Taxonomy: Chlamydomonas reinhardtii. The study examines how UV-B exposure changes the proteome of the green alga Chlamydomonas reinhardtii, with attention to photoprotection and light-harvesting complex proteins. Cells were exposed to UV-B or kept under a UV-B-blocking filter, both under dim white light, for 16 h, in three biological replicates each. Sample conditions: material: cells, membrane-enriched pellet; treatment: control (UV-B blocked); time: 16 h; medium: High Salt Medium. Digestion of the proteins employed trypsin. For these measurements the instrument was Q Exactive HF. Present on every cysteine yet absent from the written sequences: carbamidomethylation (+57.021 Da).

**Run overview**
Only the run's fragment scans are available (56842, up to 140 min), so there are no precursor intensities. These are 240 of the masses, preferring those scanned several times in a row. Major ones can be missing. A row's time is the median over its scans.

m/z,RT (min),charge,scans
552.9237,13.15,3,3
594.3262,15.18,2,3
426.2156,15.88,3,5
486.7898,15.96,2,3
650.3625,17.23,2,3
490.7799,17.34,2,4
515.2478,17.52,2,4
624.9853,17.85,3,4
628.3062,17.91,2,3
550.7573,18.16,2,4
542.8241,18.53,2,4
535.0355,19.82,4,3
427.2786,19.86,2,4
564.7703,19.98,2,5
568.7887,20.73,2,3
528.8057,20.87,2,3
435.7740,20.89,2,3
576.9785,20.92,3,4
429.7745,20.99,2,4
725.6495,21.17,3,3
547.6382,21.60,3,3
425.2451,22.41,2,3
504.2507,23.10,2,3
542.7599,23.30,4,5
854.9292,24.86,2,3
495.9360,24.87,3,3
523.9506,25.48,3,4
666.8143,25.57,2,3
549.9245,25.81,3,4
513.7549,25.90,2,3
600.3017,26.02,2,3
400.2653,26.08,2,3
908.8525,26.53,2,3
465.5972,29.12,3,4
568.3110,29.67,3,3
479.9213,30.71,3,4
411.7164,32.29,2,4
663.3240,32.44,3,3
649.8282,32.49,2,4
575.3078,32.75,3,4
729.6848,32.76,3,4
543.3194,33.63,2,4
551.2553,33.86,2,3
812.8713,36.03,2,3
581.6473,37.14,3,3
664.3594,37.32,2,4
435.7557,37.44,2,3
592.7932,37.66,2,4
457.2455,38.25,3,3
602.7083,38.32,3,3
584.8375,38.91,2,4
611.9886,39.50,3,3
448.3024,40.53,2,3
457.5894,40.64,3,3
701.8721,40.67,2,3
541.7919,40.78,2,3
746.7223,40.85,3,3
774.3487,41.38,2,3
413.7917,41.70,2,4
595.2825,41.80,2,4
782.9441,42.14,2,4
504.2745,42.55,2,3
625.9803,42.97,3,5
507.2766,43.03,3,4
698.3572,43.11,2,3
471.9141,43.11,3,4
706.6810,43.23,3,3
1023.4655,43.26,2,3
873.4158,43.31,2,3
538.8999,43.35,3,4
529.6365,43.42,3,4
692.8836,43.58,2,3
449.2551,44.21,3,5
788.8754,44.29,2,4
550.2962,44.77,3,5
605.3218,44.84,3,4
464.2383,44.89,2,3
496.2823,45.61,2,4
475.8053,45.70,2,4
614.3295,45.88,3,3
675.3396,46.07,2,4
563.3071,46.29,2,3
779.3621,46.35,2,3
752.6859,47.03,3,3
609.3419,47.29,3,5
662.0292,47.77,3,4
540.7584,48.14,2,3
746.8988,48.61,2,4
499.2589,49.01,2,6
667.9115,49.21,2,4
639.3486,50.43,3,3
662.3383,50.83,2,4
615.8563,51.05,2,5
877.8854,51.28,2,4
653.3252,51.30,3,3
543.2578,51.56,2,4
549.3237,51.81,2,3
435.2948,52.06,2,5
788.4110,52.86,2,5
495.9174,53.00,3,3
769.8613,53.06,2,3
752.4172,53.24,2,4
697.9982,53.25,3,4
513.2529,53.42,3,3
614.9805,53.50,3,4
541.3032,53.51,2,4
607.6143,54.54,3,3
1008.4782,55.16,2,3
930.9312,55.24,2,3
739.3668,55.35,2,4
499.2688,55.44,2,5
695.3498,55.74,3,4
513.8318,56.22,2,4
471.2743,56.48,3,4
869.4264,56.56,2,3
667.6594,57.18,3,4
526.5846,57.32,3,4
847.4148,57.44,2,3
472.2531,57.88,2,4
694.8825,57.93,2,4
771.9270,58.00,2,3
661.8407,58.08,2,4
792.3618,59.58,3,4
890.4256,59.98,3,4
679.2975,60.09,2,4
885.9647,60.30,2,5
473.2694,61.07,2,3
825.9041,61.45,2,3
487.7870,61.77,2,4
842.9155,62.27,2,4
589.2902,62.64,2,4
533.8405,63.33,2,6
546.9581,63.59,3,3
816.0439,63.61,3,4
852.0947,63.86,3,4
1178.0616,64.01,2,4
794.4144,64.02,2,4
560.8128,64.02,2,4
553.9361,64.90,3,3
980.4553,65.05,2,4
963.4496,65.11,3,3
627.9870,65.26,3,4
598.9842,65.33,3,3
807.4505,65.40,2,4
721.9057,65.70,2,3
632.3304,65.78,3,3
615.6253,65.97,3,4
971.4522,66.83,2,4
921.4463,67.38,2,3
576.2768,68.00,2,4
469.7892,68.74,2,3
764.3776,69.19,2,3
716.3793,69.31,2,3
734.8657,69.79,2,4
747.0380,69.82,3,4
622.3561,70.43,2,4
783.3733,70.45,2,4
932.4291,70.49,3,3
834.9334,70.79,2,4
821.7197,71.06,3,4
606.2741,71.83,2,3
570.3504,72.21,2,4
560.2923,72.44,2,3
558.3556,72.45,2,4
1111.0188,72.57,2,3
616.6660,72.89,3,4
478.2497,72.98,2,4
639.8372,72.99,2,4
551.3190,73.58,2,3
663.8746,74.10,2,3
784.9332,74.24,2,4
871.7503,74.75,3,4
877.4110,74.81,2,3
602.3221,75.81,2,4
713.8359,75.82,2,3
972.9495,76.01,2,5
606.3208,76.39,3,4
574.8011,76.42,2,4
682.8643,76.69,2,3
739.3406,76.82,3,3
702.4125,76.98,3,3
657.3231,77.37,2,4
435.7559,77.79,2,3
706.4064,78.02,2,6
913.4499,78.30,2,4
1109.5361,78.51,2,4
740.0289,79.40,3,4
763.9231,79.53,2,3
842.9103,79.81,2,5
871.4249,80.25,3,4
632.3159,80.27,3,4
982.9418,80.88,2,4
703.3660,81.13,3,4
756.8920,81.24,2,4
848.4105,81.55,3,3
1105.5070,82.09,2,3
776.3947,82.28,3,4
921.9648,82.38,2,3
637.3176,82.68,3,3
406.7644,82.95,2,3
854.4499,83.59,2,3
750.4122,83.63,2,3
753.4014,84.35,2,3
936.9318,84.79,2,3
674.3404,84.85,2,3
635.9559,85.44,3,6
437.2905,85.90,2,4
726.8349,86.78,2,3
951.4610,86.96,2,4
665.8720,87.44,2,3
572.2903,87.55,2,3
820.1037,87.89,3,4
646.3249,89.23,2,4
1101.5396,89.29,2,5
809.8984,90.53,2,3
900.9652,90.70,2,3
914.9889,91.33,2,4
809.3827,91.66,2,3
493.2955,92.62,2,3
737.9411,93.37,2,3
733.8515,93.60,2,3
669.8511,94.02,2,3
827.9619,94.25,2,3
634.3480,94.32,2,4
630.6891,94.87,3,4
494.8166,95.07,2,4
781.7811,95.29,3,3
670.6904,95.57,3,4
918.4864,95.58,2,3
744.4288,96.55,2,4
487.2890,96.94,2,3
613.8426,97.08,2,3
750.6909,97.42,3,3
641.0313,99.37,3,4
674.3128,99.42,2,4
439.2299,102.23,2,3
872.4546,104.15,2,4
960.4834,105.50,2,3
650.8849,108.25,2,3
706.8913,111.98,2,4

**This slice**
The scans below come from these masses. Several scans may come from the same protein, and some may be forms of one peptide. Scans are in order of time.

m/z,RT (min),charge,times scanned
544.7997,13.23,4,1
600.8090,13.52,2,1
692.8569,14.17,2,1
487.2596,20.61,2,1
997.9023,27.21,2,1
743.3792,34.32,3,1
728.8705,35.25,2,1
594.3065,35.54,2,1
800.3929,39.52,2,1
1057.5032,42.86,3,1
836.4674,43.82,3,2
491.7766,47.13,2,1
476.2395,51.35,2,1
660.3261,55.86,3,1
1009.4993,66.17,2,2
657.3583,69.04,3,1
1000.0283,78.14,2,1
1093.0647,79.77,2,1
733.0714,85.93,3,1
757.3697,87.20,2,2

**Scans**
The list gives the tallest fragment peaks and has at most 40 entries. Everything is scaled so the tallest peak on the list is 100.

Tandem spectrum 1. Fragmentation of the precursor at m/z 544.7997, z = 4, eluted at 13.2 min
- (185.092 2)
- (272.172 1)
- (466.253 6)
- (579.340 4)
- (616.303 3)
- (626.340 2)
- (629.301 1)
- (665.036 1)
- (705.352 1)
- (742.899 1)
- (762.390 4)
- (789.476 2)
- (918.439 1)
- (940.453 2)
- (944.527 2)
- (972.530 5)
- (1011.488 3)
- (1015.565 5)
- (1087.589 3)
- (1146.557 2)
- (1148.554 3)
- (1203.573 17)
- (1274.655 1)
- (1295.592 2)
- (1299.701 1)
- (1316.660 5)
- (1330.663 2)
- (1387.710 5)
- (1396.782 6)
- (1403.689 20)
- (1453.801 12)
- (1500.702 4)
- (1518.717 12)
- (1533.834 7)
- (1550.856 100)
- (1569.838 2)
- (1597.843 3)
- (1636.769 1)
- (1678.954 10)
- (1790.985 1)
Ranked matches: {"[+42.0106]-AAANQKPGPAGRPEPLIGHPR": "near certain"}
Peak annotations: 185.092: b2, 272.172: y2, 466.253: y4, 579.340: y5, 762.390: b8-18, 789.476: y7, 1015.565: y9, 1387.710: b14, 1396.782: y13, 1453.801: y14, 1533.834: y15-17, 1550.856: y15, 1597.843: b16, 1678.954: y16

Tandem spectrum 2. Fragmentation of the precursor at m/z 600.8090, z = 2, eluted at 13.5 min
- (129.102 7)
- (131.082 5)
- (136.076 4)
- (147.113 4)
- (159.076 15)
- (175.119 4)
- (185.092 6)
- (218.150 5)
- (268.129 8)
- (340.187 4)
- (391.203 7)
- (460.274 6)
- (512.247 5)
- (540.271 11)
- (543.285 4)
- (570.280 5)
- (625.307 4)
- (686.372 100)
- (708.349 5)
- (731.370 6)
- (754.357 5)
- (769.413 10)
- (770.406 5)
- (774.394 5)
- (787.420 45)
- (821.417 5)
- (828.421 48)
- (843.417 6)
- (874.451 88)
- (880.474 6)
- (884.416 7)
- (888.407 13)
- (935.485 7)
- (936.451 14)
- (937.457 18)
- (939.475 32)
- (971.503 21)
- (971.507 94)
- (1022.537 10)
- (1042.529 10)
Ranked matches: {"SAAPSTPELEAK": "near certain"}
Peak annotations: 129.102: y1-18, 131.082: a2, 147.113: y1, 159.076: b2, 185.092: int(PS), 218.150: y2, 340.187: int(PEL), 460.274: y4, 686.372: y6, 769.413: y7-18, 787.420: y7, 874.451: y8, 971.503: y9

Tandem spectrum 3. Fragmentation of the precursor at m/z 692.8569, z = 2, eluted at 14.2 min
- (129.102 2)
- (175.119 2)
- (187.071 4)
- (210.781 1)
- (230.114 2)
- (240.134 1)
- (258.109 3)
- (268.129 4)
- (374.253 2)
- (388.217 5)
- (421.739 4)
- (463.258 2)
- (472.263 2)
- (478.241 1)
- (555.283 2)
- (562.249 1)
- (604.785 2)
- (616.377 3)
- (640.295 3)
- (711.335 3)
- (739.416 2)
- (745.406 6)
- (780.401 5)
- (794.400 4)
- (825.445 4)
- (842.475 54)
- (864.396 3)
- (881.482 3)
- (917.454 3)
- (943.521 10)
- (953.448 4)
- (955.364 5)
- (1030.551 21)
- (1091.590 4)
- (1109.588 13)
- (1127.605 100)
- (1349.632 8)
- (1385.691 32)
Ranked matches: {"[+27.9949]-SAAPSTPELEAKR": "very likely"}
Peak annotations: 175.119: y1, 187.071: b2, 230.114: a3, 240.134: int(AAP), 258.109: b3, 374.253: y3, 421.739: y7(2+), 463.258: y8-18(2+), 472.263: y8(2+), 616.377: y5, 640.295: b7, 825.445: y7-17, 842.475: y7, 943.521: y8, 1030.551: y9, 1109.588: y10-18, 1127.605: y10

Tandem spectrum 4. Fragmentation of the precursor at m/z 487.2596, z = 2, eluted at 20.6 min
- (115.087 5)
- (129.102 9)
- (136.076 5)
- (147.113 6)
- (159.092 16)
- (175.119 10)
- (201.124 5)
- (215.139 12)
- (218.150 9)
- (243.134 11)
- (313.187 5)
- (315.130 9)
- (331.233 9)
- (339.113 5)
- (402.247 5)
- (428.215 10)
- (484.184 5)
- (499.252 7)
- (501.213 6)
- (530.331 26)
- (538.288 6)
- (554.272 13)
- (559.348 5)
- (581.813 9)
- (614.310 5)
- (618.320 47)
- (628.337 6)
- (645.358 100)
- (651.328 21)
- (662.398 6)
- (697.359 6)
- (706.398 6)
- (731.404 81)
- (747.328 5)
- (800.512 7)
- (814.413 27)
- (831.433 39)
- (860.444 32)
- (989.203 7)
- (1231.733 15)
Ranked matches: {"AAWDAQLAK": "near certain"}
Peak annotations: 115.087: a2, 129.102: y1-18, 147.113: y1, 159.092: Imm-W, 201.124: y2-17, 218.150: y2, 313.187: int(AQL), 315.130: int(DAQ), 331.233: y3, 428.215: int(DAQL), 501.213: int(WDAQ), 530.331: y5, 628.337: y6-17, 645.358: y6, 814.413: y7-17, 831.433: y7

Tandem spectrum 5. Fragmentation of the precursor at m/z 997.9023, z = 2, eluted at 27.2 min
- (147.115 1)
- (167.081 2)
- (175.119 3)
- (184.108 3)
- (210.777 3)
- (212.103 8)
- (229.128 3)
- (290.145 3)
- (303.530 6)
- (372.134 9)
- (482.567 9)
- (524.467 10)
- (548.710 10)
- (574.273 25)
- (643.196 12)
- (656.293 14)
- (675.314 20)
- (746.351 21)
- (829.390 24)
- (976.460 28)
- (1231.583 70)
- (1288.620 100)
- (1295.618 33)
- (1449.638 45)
Ranked matches: {"[-17.0265]-QCPNCGPGTFM[+15.9949]ATHFDR": "very likely"}
Peak annotations: 175.119: y1, 290.145: y2, 574.273: y4, 643.196: b5, 675.314: y5, 746.351: y6, 829.390: y7-64, 976.460: y8-64, 1231.583: y11-64

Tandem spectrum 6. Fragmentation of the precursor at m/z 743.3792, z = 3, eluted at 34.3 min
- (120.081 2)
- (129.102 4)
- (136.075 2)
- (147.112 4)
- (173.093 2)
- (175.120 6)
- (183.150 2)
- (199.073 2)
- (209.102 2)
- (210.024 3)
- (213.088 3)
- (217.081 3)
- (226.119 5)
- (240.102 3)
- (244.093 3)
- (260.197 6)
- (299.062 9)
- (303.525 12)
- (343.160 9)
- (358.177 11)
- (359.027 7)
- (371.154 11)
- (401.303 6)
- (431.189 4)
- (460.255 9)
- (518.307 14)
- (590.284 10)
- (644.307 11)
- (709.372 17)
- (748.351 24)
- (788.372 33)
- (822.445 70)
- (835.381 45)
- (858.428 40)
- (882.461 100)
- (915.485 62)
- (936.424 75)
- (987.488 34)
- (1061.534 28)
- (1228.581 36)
Ranked matches: {"LNTAHTALPLM[+15.9949]LTSSAEQEGK": "very likely"}
Peak annotations: 129.102: y1-18, 147.112: y1, 460.255: b9(2+), 590.284: y5, 709.372: b7, 748.351: y7, 822.445: b8, 835.381: y8, 936.424: y9

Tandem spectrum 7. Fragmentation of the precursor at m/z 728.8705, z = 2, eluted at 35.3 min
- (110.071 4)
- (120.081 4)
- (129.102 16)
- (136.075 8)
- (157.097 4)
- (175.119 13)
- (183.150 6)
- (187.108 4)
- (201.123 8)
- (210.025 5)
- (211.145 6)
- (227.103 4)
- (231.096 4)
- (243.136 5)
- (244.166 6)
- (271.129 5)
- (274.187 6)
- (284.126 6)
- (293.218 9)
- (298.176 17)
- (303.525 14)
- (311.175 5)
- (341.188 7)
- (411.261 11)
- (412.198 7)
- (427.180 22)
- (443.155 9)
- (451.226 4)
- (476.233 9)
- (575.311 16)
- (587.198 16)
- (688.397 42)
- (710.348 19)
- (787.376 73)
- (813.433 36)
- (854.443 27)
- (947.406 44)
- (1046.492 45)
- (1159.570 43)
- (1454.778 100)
Ranked matches: {"SPIIVCPDVDVDK": "near certain"}
Peak annotations: 129.102: y1-18, 157.097: a2, 298.176: b3, 411.261: b4, 427.180: int(PDVD), 476.233: y4, 575.311: y5, 787.376: y7, 947.406: y8, 1046.492: y9, 1159.570: y10

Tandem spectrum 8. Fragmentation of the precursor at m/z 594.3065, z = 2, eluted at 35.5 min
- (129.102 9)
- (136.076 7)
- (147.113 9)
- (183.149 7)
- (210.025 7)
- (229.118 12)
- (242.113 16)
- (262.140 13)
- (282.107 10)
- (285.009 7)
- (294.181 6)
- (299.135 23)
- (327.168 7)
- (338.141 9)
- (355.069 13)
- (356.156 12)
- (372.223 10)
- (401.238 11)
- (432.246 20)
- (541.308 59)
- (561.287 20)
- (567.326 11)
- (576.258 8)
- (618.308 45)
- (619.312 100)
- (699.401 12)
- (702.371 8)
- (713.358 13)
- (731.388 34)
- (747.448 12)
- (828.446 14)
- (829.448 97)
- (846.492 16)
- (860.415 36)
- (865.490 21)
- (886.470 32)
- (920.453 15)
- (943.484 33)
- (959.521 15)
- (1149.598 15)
Ranked matches: {"DLVFGDPTAPR": "very likely"}
Peak annotations: 229.118: b2, 541.308: y5, 713.358: y7, 860.415: y8

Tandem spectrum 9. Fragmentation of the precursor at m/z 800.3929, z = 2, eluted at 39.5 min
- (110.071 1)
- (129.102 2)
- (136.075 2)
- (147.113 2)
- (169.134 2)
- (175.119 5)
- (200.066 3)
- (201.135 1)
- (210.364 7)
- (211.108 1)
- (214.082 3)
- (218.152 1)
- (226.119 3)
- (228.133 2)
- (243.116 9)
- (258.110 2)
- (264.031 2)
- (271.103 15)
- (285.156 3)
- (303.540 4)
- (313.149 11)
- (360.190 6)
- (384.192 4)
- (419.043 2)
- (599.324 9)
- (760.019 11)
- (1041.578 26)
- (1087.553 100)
Ranked matches: {"[+27.9949]-GNALEPATYTEHLR": "toss-up"}
Peak annotations: 110.071: Imm-H, 136.075: Imm-Y, 175.119: y1, 200.066: b2, 271.103: b3, 384.192: b4, 1087.553: y9

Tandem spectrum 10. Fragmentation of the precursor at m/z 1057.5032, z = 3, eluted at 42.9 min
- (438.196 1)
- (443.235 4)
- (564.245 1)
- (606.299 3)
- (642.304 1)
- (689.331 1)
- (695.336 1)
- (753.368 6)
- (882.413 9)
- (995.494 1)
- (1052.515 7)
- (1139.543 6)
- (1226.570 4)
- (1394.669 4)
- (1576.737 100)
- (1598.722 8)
Ranked matches: unassigned

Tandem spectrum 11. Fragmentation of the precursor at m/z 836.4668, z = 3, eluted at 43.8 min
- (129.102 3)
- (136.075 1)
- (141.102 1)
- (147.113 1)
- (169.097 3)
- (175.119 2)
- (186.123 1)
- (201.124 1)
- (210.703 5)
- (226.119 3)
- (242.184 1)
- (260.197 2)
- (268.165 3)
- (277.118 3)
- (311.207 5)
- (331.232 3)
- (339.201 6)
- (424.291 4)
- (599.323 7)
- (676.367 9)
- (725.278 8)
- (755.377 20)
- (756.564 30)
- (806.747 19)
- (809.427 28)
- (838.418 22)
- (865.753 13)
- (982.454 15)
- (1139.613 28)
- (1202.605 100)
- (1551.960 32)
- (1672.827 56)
Ranked matches: {"LGPALAAGNTVVLKPAEQTPM[+15.9949]TALK": "very likely"}
Peak annotations: 129.102: y1-18, 147.113: y1, 226.119: int(GPA), 242.184: y2-18, 260.197: y2, 268.165: b3, 311.207: a4, 331.232: y3, 339.201: b4, 676.367: y6, 1202.605: y11

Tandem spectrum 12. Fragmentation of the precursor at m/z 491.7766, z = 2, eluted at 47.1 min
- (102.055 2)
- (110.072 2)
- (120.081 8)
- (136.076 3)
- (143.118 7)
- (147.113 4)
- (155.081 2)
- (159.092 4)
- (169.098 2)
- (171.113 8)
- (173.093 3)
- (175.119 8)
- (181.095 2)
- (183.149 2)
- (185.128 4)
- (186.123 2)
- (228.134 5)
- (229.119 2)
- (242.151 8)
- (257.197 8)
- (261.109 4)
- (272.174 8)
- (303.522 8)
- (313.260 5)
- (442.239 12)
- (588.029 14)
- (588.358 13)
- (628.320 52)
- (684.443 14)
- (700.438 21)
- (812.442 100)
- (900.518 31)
Ranked matches: {"AVALWID[-18.0106]GR": "very likely"}
Peak annotations: 143.118: a2, 159.092: Imm-W, 171.113: b2, 175.119: y1, 185.128: int(AL), 242.151: b3, 442.239: y4, 628.320: y5, 812.442: y7

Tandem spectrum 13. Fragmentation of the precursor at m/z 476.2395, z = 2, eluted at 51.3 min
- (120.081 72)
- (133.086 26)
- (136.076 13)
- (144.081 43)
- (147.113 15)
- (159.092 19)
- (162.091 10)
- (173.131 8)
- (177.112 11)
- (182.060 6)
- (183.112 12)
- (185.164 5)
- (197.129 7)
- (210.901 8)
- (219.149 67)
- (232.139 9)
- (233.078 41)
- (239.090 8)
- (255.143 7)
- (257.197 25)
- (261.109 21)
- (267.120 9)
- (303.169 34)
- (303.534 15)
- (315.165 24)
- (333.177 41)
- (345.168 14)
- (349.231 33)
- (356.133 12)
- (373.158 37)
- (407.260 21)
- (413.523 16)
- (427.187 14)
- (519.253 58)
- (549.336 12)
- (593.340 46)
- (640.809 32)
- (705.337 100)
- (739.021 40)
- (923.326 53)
Ranked matches: {"FVWWEGK": "very likely"}
Peak annotations: 120.081: Imm-F, 147.113: y1, 159.092: Imm-W, 219.149: a2, 315.165: y3-18, 333.177: y3, 519.253: y4, 705.337: y5

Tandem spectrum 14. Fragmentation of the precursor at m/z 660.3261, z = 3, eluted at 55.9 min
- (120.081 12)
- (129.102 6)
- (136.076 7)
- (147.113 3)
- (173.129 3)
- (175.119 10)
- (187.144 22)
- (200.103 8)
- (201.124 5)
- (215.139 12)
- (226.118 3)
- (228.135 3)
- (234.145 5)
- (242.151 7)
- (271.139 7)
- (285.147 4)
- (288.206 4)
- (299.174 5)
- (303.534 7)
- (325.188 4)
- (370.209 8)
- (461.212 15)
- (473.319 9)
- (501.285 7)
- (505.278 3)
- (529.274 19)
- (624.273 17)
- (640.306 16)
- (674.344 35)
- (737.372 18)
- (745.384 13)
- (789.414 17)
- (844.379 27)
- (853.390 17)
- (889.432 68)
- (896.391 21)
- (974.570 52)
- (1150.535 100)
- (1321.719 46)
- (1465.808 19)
Ranked matches: {"GAAAVISCVGGFGSAEEQLR": "very likely"}
Peak annotations: 120.081: Imm-F, 175.119: y1, 200.103: b3, 242.151: int(AAV), 271.139: b4, 288.206: y2, 370.209: b5, 674.344: y5, 745.384: y6, 889.432: y8, 1150.535: y11

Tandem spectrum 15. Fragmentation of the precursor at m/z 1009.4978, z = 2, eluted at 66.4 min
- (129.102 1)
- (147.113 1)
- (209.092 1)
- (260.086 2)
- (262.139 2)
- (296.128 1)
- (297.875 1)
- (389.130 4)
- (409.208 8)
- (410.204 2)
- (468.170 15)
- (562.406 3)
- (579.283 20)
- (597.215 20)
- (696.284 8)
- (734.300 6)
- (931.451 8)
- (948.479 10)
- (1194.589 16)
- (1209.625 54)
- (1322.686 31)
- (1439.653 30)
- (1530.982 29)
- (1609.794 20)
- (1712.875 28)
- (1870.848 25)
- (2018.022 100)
Ranked matches: {"[-17.0265]-QPSGDEVLYVRPDAVFDK": "near certain"}
Peak annotations: 129.102: y1-18, 147.113: y1, 209.092: b2, 260.086: int(SGD), 262.139: y2, 389.130: int(SGDE), 409.208: y3, 468.170: b5, 597.215: b6, 696.284: b7, 1209.625: y10, 1609.794: b15

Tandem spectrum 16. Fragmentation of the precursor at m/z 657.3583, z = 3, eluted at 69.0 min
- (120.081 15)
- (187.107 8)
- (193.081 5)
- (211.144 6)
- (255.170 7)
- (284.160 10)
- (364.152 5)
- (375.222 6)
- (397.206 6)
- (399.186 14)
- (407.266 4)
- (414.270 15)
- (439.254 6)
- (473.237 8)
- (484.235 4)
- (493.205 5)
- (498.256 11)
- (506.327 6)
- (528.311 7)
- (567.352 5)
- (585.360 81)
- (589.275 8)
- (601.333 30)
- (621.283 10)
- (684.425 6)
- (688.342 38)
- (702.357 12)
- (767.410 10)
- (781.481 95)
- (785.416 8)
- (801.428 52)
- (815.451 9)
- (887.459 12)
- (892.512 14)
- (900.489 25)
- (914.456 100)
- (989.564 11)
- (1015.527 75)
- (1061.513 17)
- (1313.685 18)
Ranked matches: {"KPFLDPSEFQPVPLVEK": "near certain"}
Peak annotations: 120.081: Imm-F, 211.144: int(PL), 364.152: int(SEF), 375.222: y3, 407.266: int(PVPL), 439.254: int(PLVE), 473.237: int(PFLD), 567.352: y5-18, 585.360: y5, 601.333: b5, 684.425: y6, 767.410: b7-18, 781.481: y7, 785.416: b7, 892.512: y8-17, 914.456: b8, 1061.513: b9

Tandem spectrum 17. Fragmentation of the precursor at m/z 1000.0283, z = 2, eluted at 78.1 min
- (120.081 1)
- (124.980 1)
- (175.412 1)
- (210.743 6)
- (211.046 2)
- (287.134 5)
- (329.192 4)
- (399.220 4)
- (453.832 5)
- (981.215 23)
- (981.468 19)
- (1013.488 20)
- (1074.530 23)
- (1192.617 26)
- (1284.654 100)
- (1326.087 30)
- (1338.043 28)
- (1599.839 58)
Ranked matches: {"TQGITTLGTIYSSSLFPGR": "very likely"}
Peak annotations: 120.081: Imm-F, 287.134: b3, 329.192: y3, 1284.654: y12, 1599.839: y15

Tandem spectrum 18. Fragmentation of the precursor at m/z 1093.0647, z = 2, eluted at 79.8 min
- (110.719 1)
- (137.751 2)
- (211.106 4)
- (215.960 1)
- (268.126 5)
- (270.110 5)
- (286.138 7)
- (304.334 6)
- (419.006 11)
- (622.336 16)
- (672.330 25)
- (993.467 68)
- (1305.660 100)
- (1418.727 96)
Ranked matches: {"EVGLPDGVLNVVTGYGPTAGNR": "toss-up"}
Peak annotations: 211.106: b2-18, 268.126: b3-18, 286.138: b3, 672.330: y7, 993.467: y10, 1305.660: y13, 1418.727: y14

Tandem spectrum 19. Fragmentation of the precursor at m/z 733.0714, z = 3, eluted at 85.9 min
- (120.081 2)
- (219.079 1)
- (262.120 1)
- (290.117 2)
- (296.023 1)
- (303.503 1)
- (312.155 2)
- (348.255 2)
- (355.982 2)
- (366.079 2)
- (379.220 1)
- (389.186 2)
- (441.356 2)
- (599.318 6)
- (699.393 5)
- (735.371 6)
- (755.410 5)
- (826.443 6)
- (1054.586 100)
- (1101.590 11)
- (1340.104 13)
Ranked matches: {"M[+15.9949]AAVPLVGAAFVPPVSVETVAR": "very likely"}
Peak annotations: 120.081: Imm-F, 219.079: b2, 262.120: a3, 290.117: b3, 389.186: b4, 599.318: b6, 755.410: b8, 826.443: b9, 1054.586: y10

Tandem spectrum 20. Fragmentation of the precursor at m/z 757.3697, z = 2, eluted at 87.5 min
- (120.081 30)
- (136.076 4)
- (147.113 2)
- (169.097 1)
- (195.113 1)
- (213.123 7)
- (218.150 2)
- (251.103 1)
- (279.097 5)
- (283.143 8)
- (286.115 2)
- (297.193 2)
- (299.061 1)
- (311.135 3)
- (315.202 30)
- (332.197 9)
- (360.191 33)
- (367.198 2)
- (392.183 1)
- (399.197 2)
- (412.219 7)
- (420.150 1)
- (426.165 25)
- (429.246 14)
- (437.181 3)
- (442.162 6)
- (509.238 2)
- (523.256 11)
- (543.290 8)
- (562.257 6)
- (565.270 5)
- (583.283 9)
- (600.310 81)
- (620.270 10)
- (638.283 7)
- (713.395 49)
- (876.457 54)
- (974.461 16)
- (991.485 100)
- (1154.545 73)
Ranked matches: none found

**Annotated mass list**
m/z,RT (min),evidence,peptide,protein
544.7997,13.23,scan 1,[+42.0106]-AAANQKPGPAGRPEPLIGHPR,Sac3
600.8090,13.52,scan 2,SAAPSTPELEAK,RB38
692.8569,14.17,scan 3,[+27.9949]-SAAPSTPELEAKR,RB38
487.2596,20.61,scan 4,AAWDAQLAK,TRXH
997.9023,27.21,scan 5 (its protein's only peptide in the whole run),[-17.0265]-QCPNCGPGTFM[+15.9949]ATHFDR,Uncharacterized protein (A8HVK4) (rests on one peptide)
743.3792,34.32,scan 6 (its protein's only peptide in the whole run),LNTAHTALPLM[+15.9949]LTSSAEQEGK,U3 small nucleolar RNA-associated protein 22 (A0A2K3DK03) (rests on one peptide)
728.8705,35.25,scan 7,SPIIVCPDVDVDK,Aldehyde dehydrogenase domain-containing protein (A0A2K3D399)
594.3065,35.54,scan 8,DLVFGDPTAPR,Ppx1
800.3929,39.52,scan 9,[+27.9949]-GNALEPATYTEHLR (only a guess),"NAD-dependent epimerase/dehydratase domain-containing protein (A0A2K3DZJ9), if the peptide is right"
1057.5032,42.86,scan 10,unknown,-
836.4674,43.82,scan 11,LGPALAAGNTVVLKPAEQTPM[+15.9949]TALK,Aldehyde dehydrogenase domain-containing protein (A0A2K3D399)
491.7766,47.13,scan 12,AVALWID[-18.0106]GR,RB38
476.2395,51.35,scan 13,FVWWEGK,Ppx1
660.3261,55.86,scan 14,GAAAVISCVGGFGSAEEQLR,NAD-dependent epimerase/dehydratase domain-containing protein (A0A2K3DZJ9)
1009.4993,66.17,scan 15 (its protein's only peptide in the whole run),[-17.0265]-QPSGDEVLYVRPDAVFDK,glucose-6-phosphate 1-epimerase (Q9M6D7) (rests on one peptide)
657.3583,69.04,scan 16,KPFLDPSEFQPVPLVEK,NADH-cytochrome b5 reductase (A0A2K3DVA5)
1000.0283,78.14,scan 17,TQGITTLGTIYSSSLFPGR,Ppx1
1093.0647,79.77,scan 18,EVGLPDGVLNVVTGYGPTAGNR (uncertain),"Aldehyde dehydrogenase domain-containing protein (A0A2K3D399), if the peptide is right"
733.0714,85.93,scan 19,M[+15.9949]AAVPLVGAAFVPPVSVETVAR,NAD-dependent epimerase/dehydratase domain-containing protein (A0A2K3DZJ9)
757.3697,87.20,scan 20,unknown,-

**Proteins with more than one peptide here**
- Scans 2, 3 and 12: 3 peptides of 38 kDa RNA-binding protein (RB38, Q6EMK7). These scans cover residues 79-87 and 302-314 of its 382 residues.
- Scans 7 and 11: 2 peptides of Aldehyde dehydrogenase domain-containing protein (CHLRE_12g500150v5, A0A2K3D399). These scans cover residues 214-238 and 307-319 of its 534 residues. Scan 18 may belong here too.
- Scans 8, 13 and 17: 3 peptides of Protoporphyrinogen oxidase (Ppx1, Q9T0P9). These scans cover residues 157-174 and 422-440 of its 563 residues.
- Scans 14 and 19: 2 peptides of NAD-dependent epimerase/dehydratase domain-containing protein (CHLRE_03g199150v5, A0A2K3DZJ9). These scans cover residues 118-137 and 241-262 of its 293 residues. Scan 9 may belong here too.